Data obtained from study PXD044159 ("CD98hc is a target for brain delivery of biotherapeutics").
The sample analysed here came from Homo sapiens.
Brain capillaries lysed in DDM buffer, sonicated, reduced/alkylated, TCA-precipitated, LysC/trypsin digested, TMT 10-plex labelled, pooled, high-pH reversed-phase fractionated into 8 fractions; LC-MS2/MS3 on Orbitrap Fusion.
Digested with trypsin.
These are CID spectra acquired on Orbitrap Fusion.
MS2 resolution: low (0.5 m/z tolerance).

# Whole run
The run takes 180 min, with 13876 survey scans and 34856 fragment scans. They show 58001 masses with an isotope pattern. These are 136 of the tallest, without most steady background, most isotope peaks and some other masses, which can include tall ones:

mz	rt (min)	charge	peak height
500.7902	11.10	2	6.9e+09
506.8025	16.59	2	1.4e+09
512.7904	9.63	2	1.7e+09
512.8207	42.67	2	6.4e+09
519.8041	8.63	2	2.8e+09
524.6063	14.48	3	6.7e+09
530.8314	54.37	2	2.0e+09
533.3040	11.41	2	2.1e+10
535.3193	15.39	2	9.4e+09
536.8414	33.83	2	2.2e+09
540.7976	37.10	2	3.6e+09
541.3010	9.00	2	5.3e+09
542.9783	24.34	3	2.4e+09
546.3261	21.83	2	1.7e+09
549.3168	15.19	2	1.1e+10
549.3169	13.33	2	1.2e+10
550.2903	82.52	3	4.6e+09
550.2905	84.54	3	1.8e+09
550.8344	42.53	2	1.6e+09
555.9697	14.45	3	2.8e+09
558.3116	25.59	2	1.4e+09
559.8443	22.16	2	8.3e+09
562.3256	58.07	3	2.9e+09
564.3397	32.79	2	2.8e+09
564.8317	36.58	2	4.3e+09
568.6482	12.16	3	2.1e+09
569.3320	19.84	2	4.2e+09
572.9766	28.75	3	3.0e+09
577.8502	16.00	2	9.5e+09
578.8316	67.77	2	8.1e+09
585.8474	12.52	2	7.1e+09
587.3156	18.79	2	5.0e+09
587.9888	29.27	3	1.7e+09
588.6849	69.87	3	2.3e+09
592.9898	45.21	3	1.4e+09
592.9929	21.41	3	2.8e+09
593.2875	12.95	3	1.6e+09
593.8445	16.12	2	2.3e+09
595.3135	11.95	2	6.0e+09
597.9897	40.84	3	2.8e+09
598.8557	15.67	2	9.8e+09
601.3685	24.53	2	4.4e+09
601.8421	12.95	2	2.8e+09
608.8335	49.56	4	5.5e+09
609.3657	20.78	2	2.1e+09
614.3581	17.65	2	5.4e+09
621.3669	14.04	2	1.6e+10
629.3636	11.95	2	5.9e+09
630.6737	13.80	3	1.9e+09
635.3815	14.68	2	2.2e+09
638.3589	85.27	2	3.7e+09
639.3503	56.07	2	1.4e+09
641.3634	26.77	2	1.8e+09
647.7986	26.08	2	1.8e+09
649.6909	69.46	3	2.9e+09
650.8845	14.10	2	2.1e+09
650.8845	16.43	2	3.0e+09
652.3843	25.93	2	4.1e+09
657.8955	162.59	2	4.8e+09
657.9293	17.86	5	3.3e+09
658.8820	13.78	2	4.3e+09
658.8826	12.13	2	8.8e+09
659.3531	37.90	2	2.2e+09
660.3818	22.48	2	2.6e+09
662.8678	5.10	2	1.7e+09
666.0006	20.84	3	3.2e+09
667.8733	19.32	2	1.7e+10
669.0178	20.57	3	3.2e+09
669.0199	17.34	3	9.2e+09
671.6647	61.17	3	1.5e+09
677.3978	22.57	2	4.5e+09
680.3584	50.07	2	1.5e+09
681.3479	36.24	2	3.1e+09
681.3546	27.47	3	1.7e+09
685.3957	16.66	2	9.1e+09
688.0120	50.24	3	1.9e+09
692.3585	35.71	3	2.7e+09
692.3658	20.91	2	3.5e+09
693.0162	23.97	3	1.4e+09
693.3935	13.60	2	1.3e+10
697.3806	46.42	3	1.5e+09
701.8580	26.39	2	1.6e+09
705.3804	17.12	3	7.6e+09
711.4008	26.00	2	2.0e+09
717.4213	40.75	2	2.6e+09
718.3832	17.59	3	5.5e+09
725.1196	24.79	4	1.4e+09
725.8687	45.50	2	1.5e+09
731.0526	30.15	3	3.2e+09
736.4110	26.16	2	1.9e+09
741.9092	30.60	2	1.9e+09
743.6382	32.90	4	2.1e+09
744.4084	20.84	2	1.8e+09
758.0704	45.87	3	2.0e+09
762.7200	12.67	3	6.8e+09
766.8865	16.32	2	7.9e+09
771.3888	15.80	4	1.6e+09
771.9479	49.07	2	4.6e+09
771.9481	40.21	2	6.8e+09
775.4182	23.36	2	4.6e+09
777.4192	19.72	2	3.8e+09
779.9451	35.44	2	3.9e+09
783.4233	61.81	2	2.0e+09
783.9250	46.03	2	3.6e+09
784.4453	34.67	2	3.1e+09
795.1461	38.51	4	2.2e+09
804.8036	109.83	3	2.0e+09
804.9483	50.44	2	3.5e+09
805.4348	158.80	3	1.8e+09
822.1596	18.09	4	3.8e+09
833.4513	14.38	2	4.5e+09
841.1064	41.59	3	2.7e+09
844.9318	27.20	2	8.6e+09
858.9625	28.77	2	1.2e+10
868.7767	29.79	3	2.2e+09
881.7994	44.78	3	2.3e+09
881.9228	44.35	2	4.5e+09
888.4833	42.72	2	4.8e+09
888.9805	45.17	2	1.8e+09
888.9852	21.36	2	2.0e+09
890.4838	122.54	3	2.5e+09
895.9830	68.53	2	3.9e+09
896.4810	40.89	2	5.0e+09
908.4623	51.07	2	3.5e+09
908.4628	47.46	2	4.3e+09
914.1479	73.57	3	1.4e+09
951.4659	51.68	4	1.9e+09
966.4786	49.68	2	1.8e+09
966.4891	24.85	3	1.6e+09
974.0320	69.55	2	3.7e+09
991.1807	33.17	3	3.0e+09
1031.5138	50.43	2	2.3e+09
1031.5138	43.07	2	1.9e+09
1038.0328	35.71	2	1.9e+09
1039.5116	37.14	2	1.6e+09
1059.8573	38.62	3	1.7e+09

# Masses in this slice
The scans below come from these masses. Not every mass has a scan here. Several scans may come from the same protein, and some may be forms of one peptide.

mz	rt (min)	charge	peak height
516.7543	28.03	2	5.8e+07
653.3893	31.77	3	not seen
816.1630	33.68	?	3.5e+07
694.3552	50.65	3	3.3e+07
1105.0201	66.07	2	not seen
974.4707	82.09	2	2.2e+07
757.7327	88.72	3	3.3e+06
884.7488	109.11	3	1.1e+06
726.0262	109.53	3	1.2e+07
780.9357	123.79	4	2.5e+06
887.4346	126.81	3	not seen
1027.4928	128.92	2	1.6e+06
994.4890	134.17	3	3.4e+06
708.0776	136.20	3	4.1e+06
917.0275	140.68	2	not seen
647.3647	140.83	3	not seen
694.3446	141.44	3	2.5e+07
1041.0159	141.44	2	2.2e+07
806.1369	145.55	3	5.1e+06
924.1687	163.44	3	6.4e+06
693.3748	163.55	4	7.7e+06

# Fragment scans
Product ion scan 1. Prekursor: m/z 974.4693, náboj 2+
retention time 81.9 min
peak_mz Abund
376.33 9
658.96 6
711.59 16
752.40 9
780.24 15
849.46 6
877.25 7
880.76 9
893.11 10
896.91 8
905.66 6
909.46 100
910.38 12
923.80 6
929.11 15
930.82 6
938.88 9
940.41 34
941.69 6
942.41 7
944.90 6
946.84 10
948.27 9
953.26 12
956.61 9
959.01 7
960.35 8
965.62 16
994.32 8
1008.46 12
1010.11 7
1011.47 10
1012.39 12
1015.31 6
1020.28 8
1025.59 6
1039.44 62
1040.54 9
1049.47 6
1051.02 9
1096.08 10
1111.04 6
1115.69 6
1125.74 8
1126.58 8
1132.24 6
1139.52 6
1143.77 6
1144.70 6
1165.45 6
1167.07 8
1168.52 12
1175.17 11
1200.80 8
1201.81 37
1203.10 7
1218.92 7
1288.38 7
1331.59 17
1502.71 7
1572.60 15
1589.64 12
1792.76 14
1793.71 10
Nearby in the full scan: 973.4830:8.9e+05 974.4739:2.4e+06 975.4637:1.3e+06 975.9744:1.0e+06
Assigned peaks: y1 at 376.33; b5 at 780.24; y5 at 909.46; y5 M+1 at 910.38; b6 at 940.41; p-H2O++ at 965.62; y6 at 1008.46; a7 at 1011.47; b7 at 1039.44; b7 M+1 at 1040.54; y7 at 1168.52; y8 at 1331.59; y10 at 1502.71; b11 at 1572.60; y11 at 1589.64
Putative IDs:
1. [TMT6plex]-ESGNYC[Carbamidomethyl]VPC[Carbamidomethyl]FEK[TMT6plex] [0.99]
Source protein: Four and a half LIM domains protein 5 (FHL5, Q5TD97)

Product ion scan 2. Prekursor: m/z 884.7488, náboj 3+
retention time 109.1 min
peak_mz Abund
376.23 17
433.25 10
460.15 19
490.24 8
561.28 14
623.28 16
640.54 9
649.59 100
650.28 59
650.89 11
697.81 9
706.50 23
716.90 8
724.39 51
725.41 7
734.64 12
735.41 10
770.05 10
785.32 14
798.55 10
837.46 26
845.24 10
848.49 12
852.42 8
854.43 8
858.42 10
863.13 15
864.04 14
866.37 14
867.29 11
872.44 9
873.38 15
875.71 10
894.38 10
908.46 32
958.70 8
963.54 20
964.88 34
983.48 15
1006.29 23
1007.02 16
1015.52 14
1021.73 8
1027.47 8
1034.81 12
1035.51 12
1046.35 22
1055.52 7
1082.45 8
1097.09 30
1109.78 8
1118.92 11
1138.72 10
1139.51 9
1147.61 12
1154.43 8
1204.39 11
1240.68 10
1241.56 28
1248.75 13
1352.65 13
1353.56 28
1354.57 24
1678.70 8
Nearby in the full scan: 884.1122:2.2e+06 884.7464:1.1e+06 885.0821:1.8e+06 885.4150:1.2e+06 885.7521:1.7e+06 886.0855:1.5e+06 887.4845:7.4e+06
Assigned peaks: y1 at 376.23; b2 at 460.15; y2 at 490.24; y3 at 561.28; b3 at 623.28; y9++ at 706.50; y4 at 724.39; y4 M+1 at 725.41; y16+++ at 770.05; y5 at 837.46; b12++ at 908.46; b13++ at 964.88; y14++ at 1015.52; b6 at 1027.47; b14++ at 1046.35; b15++ at 1082.45; y15++ at 1097.09; y16++ at 1154.43; b8 at 1241.56; b11 at 1678.70
Putative IDs:
1. [TMT6plex]-DDYPFC[Carbamidomethyl]VDC[Carbamidomethyl]YNHLYANK[TMT6plex] [0.99]
Source protein: Four and a half LIM domains protein 5 (FHL5, Q5TD97)

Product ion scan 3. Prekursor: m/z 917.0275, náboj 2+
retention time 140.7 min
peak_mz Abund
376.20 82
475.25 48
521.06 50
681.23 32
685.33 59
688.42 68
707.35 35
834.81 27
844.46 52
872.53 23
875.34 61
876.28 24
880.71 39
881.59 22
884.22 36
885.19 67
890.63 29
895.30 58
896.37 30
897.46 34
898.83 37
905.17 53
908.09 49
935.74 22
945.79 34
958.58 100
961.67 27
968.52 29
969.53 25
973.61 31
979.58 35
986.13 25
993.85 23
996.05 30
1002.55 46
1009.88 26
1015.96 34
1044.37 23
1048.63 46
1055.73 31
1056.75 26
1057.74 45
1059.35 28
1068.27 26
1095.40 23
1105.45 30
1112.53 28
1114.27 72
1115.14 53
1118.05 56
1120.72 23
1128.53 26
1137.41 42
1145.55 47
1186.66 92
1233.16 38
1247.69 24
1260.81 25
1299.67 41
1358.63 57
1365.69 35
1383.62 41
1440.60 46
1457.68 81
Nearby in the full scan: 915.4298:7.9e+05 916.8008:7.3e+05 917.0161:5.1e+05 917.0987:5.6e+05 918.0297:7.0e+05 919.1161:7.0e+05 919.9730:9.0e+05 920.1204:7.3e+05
Assigned peaks: y1 at 376.20; y2 at 475.25; y4 at 688.42; y6 at 844.46; b8 at 875.34; b8 M+1 at 876.28; p-H2O++ at 908.09; y7 at 958.58; y8 at 1057.74; b11-NH3 at 1128.53; b11 at 1145.55; y9 at 1186.66; y10 at 1299.67; b13 at 1358.63; b14 at 1457.68
Putative IDs:
1. TGDFLIEVNGVNVVK[TMT6plex] [0.90]
Source protein: SH3 and multiple ankyrin repeat domains protein 3 (SHANK3, Q9BYB0)

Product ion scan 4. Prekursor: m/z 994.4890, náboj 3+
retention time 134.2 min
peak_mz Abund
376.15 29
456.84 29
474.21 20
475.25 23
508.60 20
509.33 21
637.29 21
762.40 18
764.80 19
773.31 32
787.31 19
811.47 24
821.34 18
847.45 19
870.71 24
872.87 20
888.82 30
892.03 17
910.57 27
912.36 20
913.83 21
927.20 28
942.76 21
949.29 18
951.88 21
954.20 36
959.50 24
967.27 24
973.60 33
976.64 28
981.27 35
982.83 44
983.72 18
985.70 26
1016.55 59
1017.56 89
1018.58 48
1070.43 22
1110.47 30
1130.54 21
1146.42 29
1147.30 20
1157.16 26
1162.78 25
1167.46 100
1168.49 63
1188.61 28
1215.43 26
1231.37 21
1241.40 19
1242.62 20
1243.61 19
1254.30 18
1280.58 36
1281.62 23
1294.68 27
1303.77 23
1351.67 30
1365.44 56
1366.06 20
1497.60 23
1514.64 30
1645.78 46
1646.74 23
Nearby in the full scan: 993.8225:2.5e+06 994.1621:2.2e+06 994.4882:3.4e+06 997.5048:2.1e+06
Assigned peaks: -
Putative IDs: unassigned

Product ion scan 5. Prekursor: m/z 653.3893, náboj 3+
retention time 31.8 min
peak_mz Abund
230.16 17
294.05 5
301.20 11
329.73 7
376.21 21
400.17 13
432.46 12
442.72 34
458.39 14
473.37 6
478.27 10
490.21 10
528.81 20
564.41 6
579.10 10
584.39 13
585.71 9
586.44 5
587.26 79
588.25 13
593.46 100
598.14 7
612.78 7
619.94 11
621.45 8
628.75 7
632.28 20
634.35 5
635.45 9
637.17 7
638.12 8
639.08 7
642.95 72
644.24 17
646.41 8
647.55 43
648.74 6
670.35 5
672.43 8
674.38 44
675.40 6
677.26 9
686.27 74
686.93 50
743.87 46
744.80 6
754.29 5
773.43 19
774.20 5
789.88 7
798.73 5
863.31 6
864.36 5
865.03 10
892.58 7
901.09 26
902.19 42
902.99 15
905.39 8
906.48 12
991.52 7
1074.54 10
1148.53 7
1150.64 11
Assigned peaks: y3++ at 294.05; b1 at 301.20; b2++ at 329.73; y1 at 376.21; b4++ at 442.72; b5++ at 478.27; y2 at 490.21; b6++ or y8-H2O++ at 528.81; b7-H2O++ at 584.39; y3 at 587.26; y3 M+1 at 588.25; b7++ at 593.46; b8++ at 642.95; p-H2O+++ at 647.55; y4 at 674.38; y4 M+1 at 675.40; b9-H2O++ at 677.26; b9++ at 686.27; y5 at 773.43; y8 at 1074.54
Putative IDs:
1. [TMT6plex]-AK[TMT6plex]PEATEVSPNK[TMT6plex] [0.99]
Source protein: Basal cell adhesion molecule (BCAM, P50895)

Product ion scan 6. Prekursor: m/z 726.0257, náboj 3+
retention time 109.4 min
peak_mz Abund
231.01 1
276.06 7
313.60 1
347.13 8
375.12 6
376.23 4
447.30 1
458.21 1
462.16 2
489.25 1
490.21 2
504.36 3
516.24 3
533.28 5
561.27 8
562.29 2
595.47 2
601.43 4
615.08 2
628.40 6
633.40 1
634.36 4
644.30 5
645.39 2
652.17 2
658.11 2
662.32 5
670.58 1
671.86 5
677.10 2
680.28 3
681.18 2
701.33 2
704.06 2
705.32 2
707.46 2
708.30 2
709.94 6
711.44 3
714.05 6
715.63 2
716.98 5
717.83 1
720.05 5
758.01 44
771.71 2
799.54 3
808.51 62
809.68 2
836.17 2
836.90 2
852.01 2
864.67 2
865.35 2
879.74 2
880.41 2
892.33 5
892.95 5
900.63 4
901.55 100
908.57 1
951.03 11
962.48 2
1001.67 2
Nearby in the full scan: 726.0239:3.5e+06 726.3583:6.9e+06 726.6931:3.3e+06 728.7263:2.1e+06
Assigned peaks: b3 at 276.06; a4 at 347.13; b4 at 375.12; b10-H2O++ at 516.24; b5 at 561.27; b5 M+1 at 562.29; b6-H2O at 644.30; b6-H2O M+1 at 645.39; b6 at 662.32; y9++ at 671.86; y11++ at 758.01; y12++ at 808.51; y13++ at 901.55; y14++ at 951.03
Putative IDs:
1. FGAVWTGDNTAEWDHLK[TMT6plex] [0.99]
Source protein: Neutral alpha-glucosidase AB (GANAB, Q14697)

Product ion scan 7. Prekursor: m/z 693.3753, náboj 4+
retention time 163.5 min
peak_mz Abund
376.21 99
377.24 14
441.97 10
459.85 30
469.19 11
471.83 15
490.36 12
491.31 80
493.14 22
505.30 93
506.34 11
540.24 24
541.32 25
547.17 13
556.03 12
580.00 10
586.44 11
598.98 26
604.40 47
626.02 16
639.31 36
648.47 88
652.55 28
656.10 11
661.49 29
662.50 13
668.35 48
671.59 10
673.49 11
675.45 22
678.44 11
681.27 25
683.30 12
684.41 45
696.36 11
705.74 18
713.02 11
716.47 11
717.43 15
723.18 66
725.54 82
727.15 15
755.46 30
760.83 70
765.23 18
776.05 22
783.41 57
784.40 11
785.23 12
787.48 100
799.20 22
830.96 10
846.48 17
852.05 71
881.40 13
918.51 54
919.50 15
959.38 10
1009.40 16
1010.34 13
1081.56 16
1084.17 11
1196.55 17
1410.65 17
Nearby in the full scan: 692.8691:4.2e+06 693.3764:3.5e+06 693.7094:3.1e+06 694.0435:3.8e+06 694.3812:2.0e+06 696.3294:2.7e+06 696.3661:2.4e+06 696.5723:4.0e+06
Assigned peaks: y1 at 376.21; y1 M+1 at 377.24; b6 at 469.19; y7++ at 471.83; y2 at 491.31; b12++ at 505.30; b7 at 540.24; y9++ at 556.03; y3 at 604.40; b8 at 639.31; b15++ at 661.49; a9 at 668.35; y4 at 675.45; b9 at 696.36; y12++ at 725.54; b18++ at 830.96; b11 at 881.40; b12 or y17++ at 1009.40; b24++ at 1084.17
Putative IDs:
1. [Acetyl]-AAAAAAAVGGQQPSQPELPAPGLALDK[TMT6plex] [0.99]
Source protein: E3 ubiquitin-protein ligase UBR3 (UBR3, Q6ZT12)

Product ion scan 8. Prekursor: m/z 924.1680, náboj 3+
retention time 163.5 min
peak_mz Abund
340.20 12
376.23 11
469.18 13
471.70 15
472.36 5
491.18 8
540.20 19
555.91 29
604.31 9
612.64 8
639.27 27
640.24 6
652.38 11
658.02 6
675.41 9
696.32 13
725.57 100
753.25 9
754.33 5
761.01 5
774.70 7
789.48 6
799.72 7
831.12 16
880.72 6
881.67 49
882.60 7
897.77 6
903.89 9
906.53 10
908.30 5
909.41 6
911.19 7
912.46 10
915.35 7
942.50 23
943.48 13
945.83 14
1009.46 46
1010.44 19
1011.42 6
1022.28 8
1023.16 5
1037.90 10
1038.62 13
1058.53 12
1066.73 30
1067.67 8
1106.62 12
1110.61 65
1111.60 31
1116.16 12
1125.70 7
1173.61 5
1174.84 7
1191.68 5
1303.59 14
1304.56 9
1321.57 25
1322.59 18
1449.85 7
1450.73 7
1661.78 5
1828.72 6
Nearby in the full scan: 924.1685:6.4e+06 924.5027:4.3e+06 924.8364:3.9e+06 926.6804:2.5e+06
The same neutral mass as scan 7, in a different charge state and at about the same time. Recurring here: scan 7's b18++, y1, y2, y3, y4, y7++, y9++ and y12++.
Assigned peaks: y1 at 376.23; b6 at 469.18; y7++ at 471.70; y2 at 491.18; b7 at 540.20; y9++ at 555.91; y3 at 604.31; b8 at 639.27; b8 M+1 at 640.24; b15-H2O++ at 652.38; y4 at 675.41; b9 at 696.32; y12++ at 725.57; b10 at 753.25; b10 M+1 at 754.33; y13++ at 789.48; b18++ at 831.12; y15++ at 881.67; y7 at 942.50; y7 M+1 at 943.48; y16++ at 945.83; b12 or y17++ at 1009.46; y18++ at 1037.90; y19++ at 1066.73; b13 at 1106.62; y9 at 1110.61; y9 M+1 at 1111.60; y20++ at 1116.16; b15-H2O at 1303.59; b15-H2O M+1 at 1304.56; b15 at 1321.57; b15 M+1 at 1322.59; y12 at 1449.85; y12 M+1 at 1450.73; b20 at 1828.72
Putative IDs:
1. [Acetyl]-AAAAAAAVGGQQPSQPELPAPGLALDK[TMT6plex] [0.99]
Source protein: E3 ubiquitin-protein ligase UBR3 (UBR3, Q6ZT12)

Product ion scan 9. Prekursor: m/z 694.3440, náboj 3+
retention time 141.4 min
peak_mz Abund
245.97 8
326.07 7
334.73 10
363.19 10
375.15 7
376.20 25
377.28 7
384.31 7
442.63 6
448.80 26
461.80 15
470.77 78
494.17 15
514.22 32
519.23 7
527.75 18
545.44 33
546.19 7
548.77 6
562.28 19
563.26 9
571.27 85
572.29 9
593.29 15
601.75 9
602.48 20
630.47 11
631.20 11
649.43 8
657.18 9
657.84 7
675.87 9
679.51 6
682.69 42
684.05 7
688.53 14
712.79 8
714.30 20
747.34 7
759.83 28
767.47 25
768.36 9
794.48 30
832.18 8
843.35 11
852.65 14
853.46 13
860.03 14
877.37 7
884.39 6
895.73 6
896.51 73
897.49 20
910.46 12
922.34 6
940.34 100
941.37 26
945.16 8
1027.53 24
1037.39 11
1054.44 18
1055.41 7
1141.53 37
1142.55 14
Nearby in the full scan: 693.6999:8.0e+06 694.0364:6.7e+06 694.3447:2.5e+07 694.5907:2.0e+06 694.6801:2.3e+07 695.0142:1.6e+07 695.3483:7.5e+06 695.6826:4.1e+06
Assigned peaks: y3 at 363.19; b5++ at 384.31; y8-H2O++ at 461.80; y8++ at 470.77; y4 at 494.17; b7++ at 514.22; y9++ at 527.75; b8-H2O++ at 562.28; b8++ or b3 at 571.27; y10++ at 593.29; y5 at 657.18; y11++ at 657.84; p-H2O+++ at 688.53; b11++ at 712.79; y6 at 714.30; b5 at 767.47; b5 M+1 at 768.36; b12++ at 794.48; y7 at 843.35; b13++ at 860.03; b6 at 896.51; b6 M+1 at 897.49; b14++ at 910.46; y8-H2O at 922.34; y8 at 940.34; y8 M+1 at 941.37; b15-H2O++ at 945.16; b7 at 1027.53; y9-NH3 at 1037.39; y9 at 1054.44; y9 M+1 at 1055.41; b8 at 1141.53; b8 M+1 at 1142.55
Putative IDs:
1. [TMT6plex]-LEVPVEMNPEGYMTSR [0.99]
Source protein: Basal cell adhesion molecule (BCAM, P50895)

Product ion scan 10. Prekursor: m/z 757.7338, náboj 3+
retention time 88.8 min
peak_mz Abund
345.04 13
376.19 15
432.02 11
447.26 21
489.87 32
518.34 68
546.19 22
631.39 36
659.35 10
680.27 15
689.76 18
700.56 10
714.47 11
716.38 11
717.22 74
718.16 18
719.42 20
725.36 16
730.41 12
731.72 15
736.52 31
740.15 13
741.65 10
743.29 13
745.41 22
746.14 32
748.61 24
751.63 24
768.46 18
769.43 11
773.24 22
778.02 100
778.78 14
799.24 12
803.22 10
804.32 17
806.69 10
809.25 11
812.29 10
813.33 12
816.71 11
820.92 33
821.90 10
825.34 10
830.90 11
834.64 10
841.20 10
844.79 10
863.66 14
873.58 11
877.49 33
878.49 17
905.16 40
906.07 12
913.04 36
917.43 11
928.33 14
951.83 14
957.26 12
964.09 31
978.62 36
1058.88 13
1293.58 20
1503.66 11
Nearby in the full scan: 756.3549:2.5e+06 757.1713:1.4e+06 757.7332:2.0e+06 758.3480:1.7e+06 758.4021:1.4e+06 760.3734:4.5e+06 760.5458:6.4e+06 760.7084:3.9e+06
Assigned peaks: b1 at 345.04; y1 at 376.19; y2 at 447.26; y7++ at 489.87; y3 at 518.34; y4 at 631.39; b4 at 717.22; b4 M+1 at 718.16; b11-H2O++ at 743.29; y5 at 768.46; y5 M+1 at 769.43; y12++ at 778.02; b12++ at 820.92; b13++ at 877.49; b14++ at 913.04; b6 at 928.33; y15++ at 964.09; y7 at 978.62; b9 at 1293.58; b11 at 1503.66
Putative IDs:
1. [TMT6plex]-DPC[Carbamidomethyl]DPNYTTPLHLAAK[TMT6plex] [0.99]
Source protein: Caskin-2 (CASKIN2, Q8WXE0)

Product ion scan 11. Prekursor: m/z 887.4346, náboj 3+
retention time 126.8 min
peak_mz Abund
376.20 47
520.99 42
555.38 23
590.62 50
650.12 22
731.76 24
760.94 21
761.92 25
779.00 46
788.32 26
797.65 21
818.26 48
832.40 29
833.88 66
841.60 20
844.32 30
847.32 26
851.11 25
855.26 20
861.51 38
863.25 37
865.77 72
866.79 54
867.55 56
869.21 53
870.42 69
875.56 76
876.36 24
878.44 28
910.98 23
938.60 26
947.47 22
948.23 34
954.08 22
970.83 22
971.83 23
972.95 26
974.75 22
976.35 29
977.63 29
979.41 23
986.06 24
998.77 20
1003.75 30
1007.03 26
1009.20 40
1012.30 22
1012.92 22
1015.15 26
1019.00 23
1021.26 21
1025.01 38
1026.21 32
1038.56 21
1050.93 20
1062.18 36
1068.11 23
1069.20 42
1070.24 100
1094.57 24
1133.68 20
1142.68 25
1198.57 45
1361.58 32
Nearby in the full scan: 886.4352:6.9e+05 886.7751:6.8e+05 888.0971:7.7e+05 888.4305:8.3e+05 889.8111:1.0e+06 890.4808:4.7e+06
Assigned peaks: y1 at 376.20; y9++ at 731.76; b12++ or y11++ at 818.26; y13++ at 938.60; y14-H2O++ at 972.95; y15++ at 1038.56; b9 at 1198.57; b10 at 1361.58
Putative IDs:
1. [TMT6plex]-EEPLSQITAYC[Carbamidomethyl]NSC[Carbamidomethyl]WDTK[TMT6plex] [0.90]
Source protein: E3 ubiquitin-protein ligase RNF213 (RNF213, Q63HN8)

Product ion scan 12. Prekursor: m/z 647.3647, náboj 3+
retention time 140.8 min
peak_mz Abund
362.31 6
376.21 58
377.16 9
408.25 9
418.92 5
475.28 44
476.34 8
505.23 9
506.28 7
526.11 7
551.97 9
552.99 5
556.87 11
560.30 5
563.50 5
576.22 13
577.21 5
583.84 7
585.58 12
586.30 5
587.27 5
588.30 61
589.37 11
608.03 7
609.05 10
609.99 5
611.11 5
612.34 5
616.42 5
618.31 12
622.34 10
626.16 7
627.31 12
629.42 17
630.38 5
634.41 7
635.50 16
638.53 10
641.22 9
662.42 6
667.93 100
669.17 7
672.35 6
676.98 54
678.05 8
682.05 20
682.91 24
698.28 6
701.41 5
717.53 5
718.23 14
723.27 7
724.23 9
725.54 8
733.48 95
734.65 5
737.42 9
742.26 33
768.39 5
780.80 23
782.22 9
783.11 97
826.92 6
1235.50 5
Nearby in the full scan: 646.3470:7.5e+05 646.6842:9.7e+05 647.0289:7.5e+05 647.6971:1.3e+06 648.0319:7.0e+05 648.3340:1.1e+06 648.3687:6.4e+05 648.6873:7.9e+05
Assigned peaks: y1 at 376.21; y1 M+1 at 377.16; y2 at 475.28; y2 M+1 at 476.34; b8++ at 583.84; y3 at 588.30; y3 M+1 at 589.37; b9-H2O++ at 618.31; b9++ or y10-H2O++ at 627.31; b10-H2O++ at 667.93; b10++ at 676.98; b11-H2O++ at 724.23; b11++ at 733.48; b12++ at 783.11; b9-H2O at 1235.50
Putative IDs:
1. [TMT6plex]-YEFPEGVDSVIVK[TMT6plex] [0.90]
Source protein: SID1 transmembrane family member 2 (SIDT2, Q8NBJ9)

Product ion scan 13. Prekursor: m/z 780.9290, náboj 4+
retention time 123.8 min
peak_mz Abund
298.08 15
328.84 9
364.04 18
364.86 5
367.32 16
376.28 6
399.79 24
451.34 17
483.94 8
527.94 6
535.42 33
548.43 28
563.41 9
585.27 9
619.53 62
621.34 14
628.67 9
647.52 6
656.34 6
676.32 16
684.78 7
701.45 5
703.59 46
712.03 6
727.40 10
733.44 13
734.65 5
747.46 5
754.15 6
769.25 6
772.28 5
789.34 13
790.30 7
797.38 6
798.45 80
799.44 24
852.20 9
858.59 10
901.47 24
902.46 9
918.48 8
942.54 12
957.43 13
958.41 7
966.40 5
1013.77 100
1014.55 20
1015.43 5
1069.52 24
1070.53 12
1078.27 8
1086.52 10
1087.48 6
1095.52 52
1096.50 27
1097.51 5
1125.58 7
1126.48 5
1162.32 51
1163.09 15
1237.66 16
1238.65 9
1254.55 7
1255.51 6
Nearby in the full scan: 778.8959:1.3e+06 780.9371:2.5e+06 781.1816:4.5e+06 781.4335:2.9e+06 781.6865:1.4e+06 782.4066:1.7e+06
Assigned peaks: b6++ at 328.84; b8++ at 399.79; y9++ at 451.34; b10++ at 483.94; y11++ at 535.42; b11++ at 548.43; b5 at 585.27; y13++ at 619.53; b6 at 656.34; y15++ at 703.59; b7 at 727.40; y7 at 733.44; b8 at 798.45; b8 M+1 at 799.44; y18++ at 852.20; b17++ at 858.59; y9 at 901.47; y9 M+1 at 902.46; b19++ at 942.54; b10 at 966.40; y21++ at 1013.77; y11 at 1069.52; y11 M+1 at 1070.53; y22++ at 1078.27; b11 at 1095.52; b11 M+1 at 1096.50; y24++ at 1162.32; y13 at 1237.66; y13 M+1 at 1238.65
Putative IDs:
1. [TMT6plex]-AAAAAAAAPAEPPEPLSPAPAPAPAPPGPLPR [0.90]
Source protein: SH3 and multiple ankyrin repeat domains protein 3 (SHANK3, Q9BYB0)

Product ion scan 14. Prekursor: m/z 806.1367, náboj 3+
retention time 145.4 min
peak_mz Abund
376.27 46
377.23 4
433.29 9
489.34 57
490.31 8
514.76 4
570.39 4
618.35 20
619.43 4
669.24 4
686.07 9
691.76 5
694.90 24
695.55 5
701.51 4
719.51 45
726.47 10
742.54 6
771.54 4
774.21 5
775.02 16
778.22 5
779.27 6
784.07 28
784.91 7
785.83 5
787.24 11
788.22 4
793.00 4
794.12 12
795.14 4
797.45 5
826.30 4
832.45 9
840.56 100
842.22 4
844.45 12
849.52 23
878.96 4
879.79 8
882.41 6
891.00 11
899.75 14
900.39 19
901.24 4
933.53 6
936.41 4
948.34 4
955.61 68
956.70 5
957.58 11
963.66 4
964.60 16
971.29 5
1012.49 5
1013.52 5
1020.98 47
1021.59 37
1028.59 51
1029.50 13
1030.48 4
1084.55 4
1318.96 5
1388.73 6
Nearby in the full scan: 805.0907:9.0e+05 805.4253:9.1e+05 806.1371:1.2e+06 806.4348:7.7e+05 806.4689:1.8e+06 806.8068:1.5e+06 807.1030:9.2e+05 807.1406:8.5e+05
Assigned peaks: y1 at 376.27; y1 M+1 at 377.23; y2 at 489.34; y2 M+1 at 490.31; y3 at 618.35; y3 M+1 at 619.43; y10-H2O++ at 686.07; y10++ at 694.90; y4-H2O at 701.51; y4 at 719.51; b12++ at 742.54; b13-H2O++ at 784.07; y12++ at 787.24; b13++ at 793.00; y5 at 832.45; b14-H2O++ at 840.56; b6 at 844.45; b14++ at 849.52; b15-H2O++ at 891.00; b15++ at 900.39; y6 at 933.53; b16-H2O++ at 955.61; b7 at 957.58; b16++ at 964.60; b17++ at 1020.98; b8 at 1028.59; b8 M+1 at 1029.50; y10 at 1388.73
Putative IDs:
1. [TMT6plex]-IITTGELAPQETTITEIK[TMT6plex] [0.99]
Source protein: Adenylate kinase isoenzyme 5 (AK5, Q9Y6K8)

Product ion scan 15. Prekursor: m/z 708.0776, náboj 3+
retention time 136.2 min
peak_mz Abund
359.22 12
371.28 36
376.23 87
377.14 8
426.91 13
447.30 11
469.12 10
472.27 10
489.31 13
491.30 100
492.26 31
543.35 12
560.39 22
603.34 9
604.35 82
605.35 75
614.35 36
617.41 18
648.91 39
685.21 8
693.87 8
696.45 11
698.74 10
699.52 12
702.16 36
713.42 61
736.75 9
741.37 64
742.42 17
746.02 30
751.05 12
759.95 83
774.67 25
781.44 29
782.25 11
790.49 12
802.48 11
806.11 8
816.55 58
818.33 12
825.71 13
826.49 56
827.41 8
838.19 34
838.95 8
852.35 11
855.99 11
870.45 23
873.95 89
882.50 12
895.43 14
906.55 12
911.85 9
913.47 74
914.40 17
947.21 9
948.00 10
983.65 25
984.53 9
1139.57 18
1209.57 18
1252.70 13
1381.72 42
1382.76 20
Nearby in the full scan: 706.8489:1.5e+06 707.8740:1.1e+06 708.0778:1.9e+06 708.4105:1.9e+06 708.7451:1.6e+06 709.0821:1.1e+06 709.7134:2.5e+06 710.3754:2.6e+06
Assigned peaks: b1 at 359.22; y4++ at 371.28; y1 at 376.23; y1 M+1 at 377.14; b2 at 472.27; y2 at 491.30; y2 M+1 at 492.26; b3 at 543.35; y3 at 604.35; b4 at 614.35; y9++ at 648.91; p-H2O+++ at 702.16; b5 at 713.42; y4 at 741.37; y4 M+1 at 742.42; y11-H2O++ at 746.02; b12-H2O++ at 751.05; b12++ at 759.95; y12-H2O++ at 781.44; y12++ at 790.49; b13++ at 816.55; b6 at 826.49; b6 M+1 at 827.41; y5 at 870.45; b14++ at 873.95; y14++ at 882.50; b7 at 913.47; b7 M+1 at 914.40; y6 at 983.65; y6 M+1 at 984.53; b9 at 1139.57; y8 at 1209.57; b10 at 1252.70; b11 at 1381.72; b11 M+1 at 1382.76
Putative IDs:
1. [TMT6plex]-EIAAVISPELEHLDK[TMT6plex] [0.99]
Source protein: E3 ubiquitin-protein ligase RNF213 (RNF213, Q63HN8)

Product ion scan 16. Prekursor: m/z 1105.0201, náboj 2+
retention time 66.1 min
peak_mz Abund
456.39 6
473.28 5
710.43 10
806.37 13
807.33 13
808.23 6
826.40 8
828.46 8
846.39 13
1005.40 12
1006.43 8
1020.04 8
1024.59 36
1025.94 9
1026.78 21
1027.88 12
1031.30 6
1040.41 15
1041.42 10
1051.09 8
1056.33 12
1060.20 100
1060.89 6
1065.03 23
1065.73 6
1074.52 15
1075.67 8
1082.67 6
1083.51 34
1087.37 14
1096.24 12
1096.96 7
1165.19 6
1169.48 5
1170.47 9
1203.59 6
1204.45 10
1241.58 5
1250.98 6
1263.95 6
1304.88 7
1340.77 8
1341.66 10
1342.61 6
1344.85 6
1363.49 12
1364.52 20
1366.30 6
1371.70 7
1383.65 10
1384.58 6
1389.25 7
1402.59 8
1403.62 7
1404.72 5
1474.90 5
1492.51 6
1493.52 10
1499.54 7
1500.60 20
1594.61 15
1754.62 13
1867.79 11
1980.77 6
Assigned peaks: b2 at 456.39; y4 at 710.43; b5-H2O at 828.46; b5 at 846.39; y7 at 1040.41; y7 M+1 at 1041.42; p-H2O++ at 1096.24; b7 at 1169.48; y8 at 1203.59; y9 at 1363.49; y10 at 1492.51; b10 at 1499.54
Putative IDs:
1. [TMT6plex]-LLC[Carbamidomethyl]TEC[Carbamidomethyl]YSNEC[Carbamidomethyl]SSK[TMT6plex] [0.90]
Source protein: Four and a half LIM domains protein 5 (FHL5, Q5TD97)

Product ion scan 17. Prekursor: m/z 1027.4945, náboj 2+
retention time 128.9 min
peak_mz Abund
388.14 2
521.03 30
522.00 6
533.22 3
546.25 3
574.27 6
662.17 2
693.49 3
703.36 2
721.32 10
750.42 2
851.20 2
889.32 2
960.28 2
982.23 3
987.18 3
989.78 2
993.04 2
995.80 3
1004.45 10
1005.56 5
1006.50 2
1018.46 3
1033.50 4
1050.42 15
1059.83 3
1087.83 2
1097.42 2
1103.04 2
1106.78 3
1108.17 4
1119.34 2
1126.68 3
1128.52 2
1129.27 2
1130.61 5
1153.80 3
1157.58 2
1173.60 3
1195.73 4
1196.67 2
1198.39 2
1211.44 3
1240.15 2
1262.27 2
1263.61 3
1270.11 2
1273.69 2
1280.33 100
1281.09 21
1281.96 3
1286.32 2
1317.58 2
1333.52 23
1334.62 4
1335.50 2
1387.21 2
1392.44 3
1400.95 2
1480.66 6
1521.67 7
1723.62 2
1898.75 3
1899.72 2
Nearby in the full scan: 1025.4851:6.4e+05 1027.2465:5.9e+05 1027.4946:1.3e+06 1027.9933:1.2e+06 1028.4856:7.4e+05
Assigned peaks: b2 at 388.14; y4 at 533.22; a3 at 546.25; b3 at 574.27; y5 at 662.17; a4 at 693.49; b4-H2O at 703.36; b4 at 721.32; b7 at 1004.45; b7 M+1 at 1005.56; p-H2O++ at 1018.46; y8-NH3 at 1033.50; y8 at 1050.42; b9 at 1263.61; y11 at 1333.52; y11 M+1 at 1334.62; y12 at 1480.66; b11 at 1521.67; y14 at 1723.62
Putative IDs:
1. [TMT6plex]-TGWFPADC[Carbamidomethyl]VEEVQMR [0.90]
Source protein: SH3 and multiple ankyrin repeat domains protein 3 (SHANK3, Q9BYB0)

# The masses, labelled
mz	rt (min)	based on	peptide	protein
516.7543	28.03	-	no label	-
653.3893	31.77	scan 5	[TMT6plex]-AK[TMT6plex]PEATEVSPNK[TMT6plex]	BCAM
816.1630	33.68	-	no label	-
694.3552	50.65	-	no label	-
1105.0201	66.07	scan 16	[TMT6plex]-LLC[Carbamidomethyl]TEC[Carbamidomethyl]YSNEC[Carbamidomethyl]SSK[TMT6plex]	FHL5
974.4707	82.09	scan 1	[TMT6plex]-ESGNYC[Carbamidomethyl]VPC[Carbamidomethyl]FEK[TMT6plex]	FHL5
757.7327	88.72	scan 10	[TMT6plex]-DPC[Carbamidomethyl]DPNYTTPLHLAAK[TMT6plex]	CASKIN2
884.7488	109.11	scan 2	[TMT6plex]-DDYPFC[Carbamidomethyl]VDC[Carbamidomethyl]YNHLYANK[TMT6plex]	FHL5
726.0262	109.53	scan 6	FGAVWTGDNTAEWDHLK[TMT6plex]	GANAB
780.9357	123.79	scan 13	[TMT6plex]-AAAAAAAAPAEPPEPLSPAPAPAPAPPGPLPR	SHANK3
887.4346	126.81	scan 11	[TMT6plex]-EEPLSQITAYC[Carbamidomethyl]NSC[Carbamidomethyl]WDTK[TMT6plex]	RNF213
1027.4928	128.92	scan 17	[TMT6plex]-TGWFPADC[Carbamidomethyl]VEEVQMR	SHANK3
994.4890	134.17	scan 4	no label	-
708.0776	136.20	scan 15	[TMT6plex]-EIAAVISPELEHLDK[TMT6plex]	RNF213
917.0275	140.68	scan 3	TGDFLIEVNGVNVVK[TMT6plex]	SHANK3
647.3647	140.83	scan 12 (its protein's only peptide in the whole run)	[TMT6plex]-YEFPEGVDSVIVK[TMT6plex]	SIDT2 (rests on one peptide)
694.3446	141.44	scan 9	[TMT6plex]-LEVPVEMNPEGYMTSR	BCAM
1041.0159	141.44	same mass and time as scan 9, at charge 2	[TMT6plex]-LEVPVEMNPEGYMTSR	BCAM
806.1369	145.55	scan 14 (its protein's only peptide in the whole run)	[TMT6plex]-IITTGELAPQETTITEIK[TMT6plex]	AK5 (rests on one peptide)
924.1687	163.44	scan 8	[Acetyl]-AAAAAAAVGGQQPSQPELPAPGLALDK[TMT6plex]	UBR3
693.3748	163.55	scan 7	[Acetyl]-AAAAAAAVGGQQPSQPELPAPGLALDK[TMT6plex]	UBR3

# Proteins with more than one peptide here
- Scans 1, 2 and 16: 3 peptides of Four and a half LIM domains protein 5 (FHL5, Q5TD97). These scans cover residues 88-101, 146-157 and 205-221 of its 284 residues.
- Scans 3, 13 and 17: 3 peptides of SH3 and multiple ankyrin repeat domains protein 3 (SHANK3, Q9BYB0). These scans cover residues 6-37, 592-606 and 701-715 of its 1806 residues.
- Scans 5 and 9: 2 peptides of Basal cell adhesion molecule (BCAM, P50895). These scans cover residues 145-156 and 192-207 of its 628 residues.
- Scans 11 and 15: 2 peptides of E3 ubiquitin-protein ligase RNF213 (RNF213, Q63HN8). These scans cover residues 968-985 and 4680-4694 of its 5207 residues.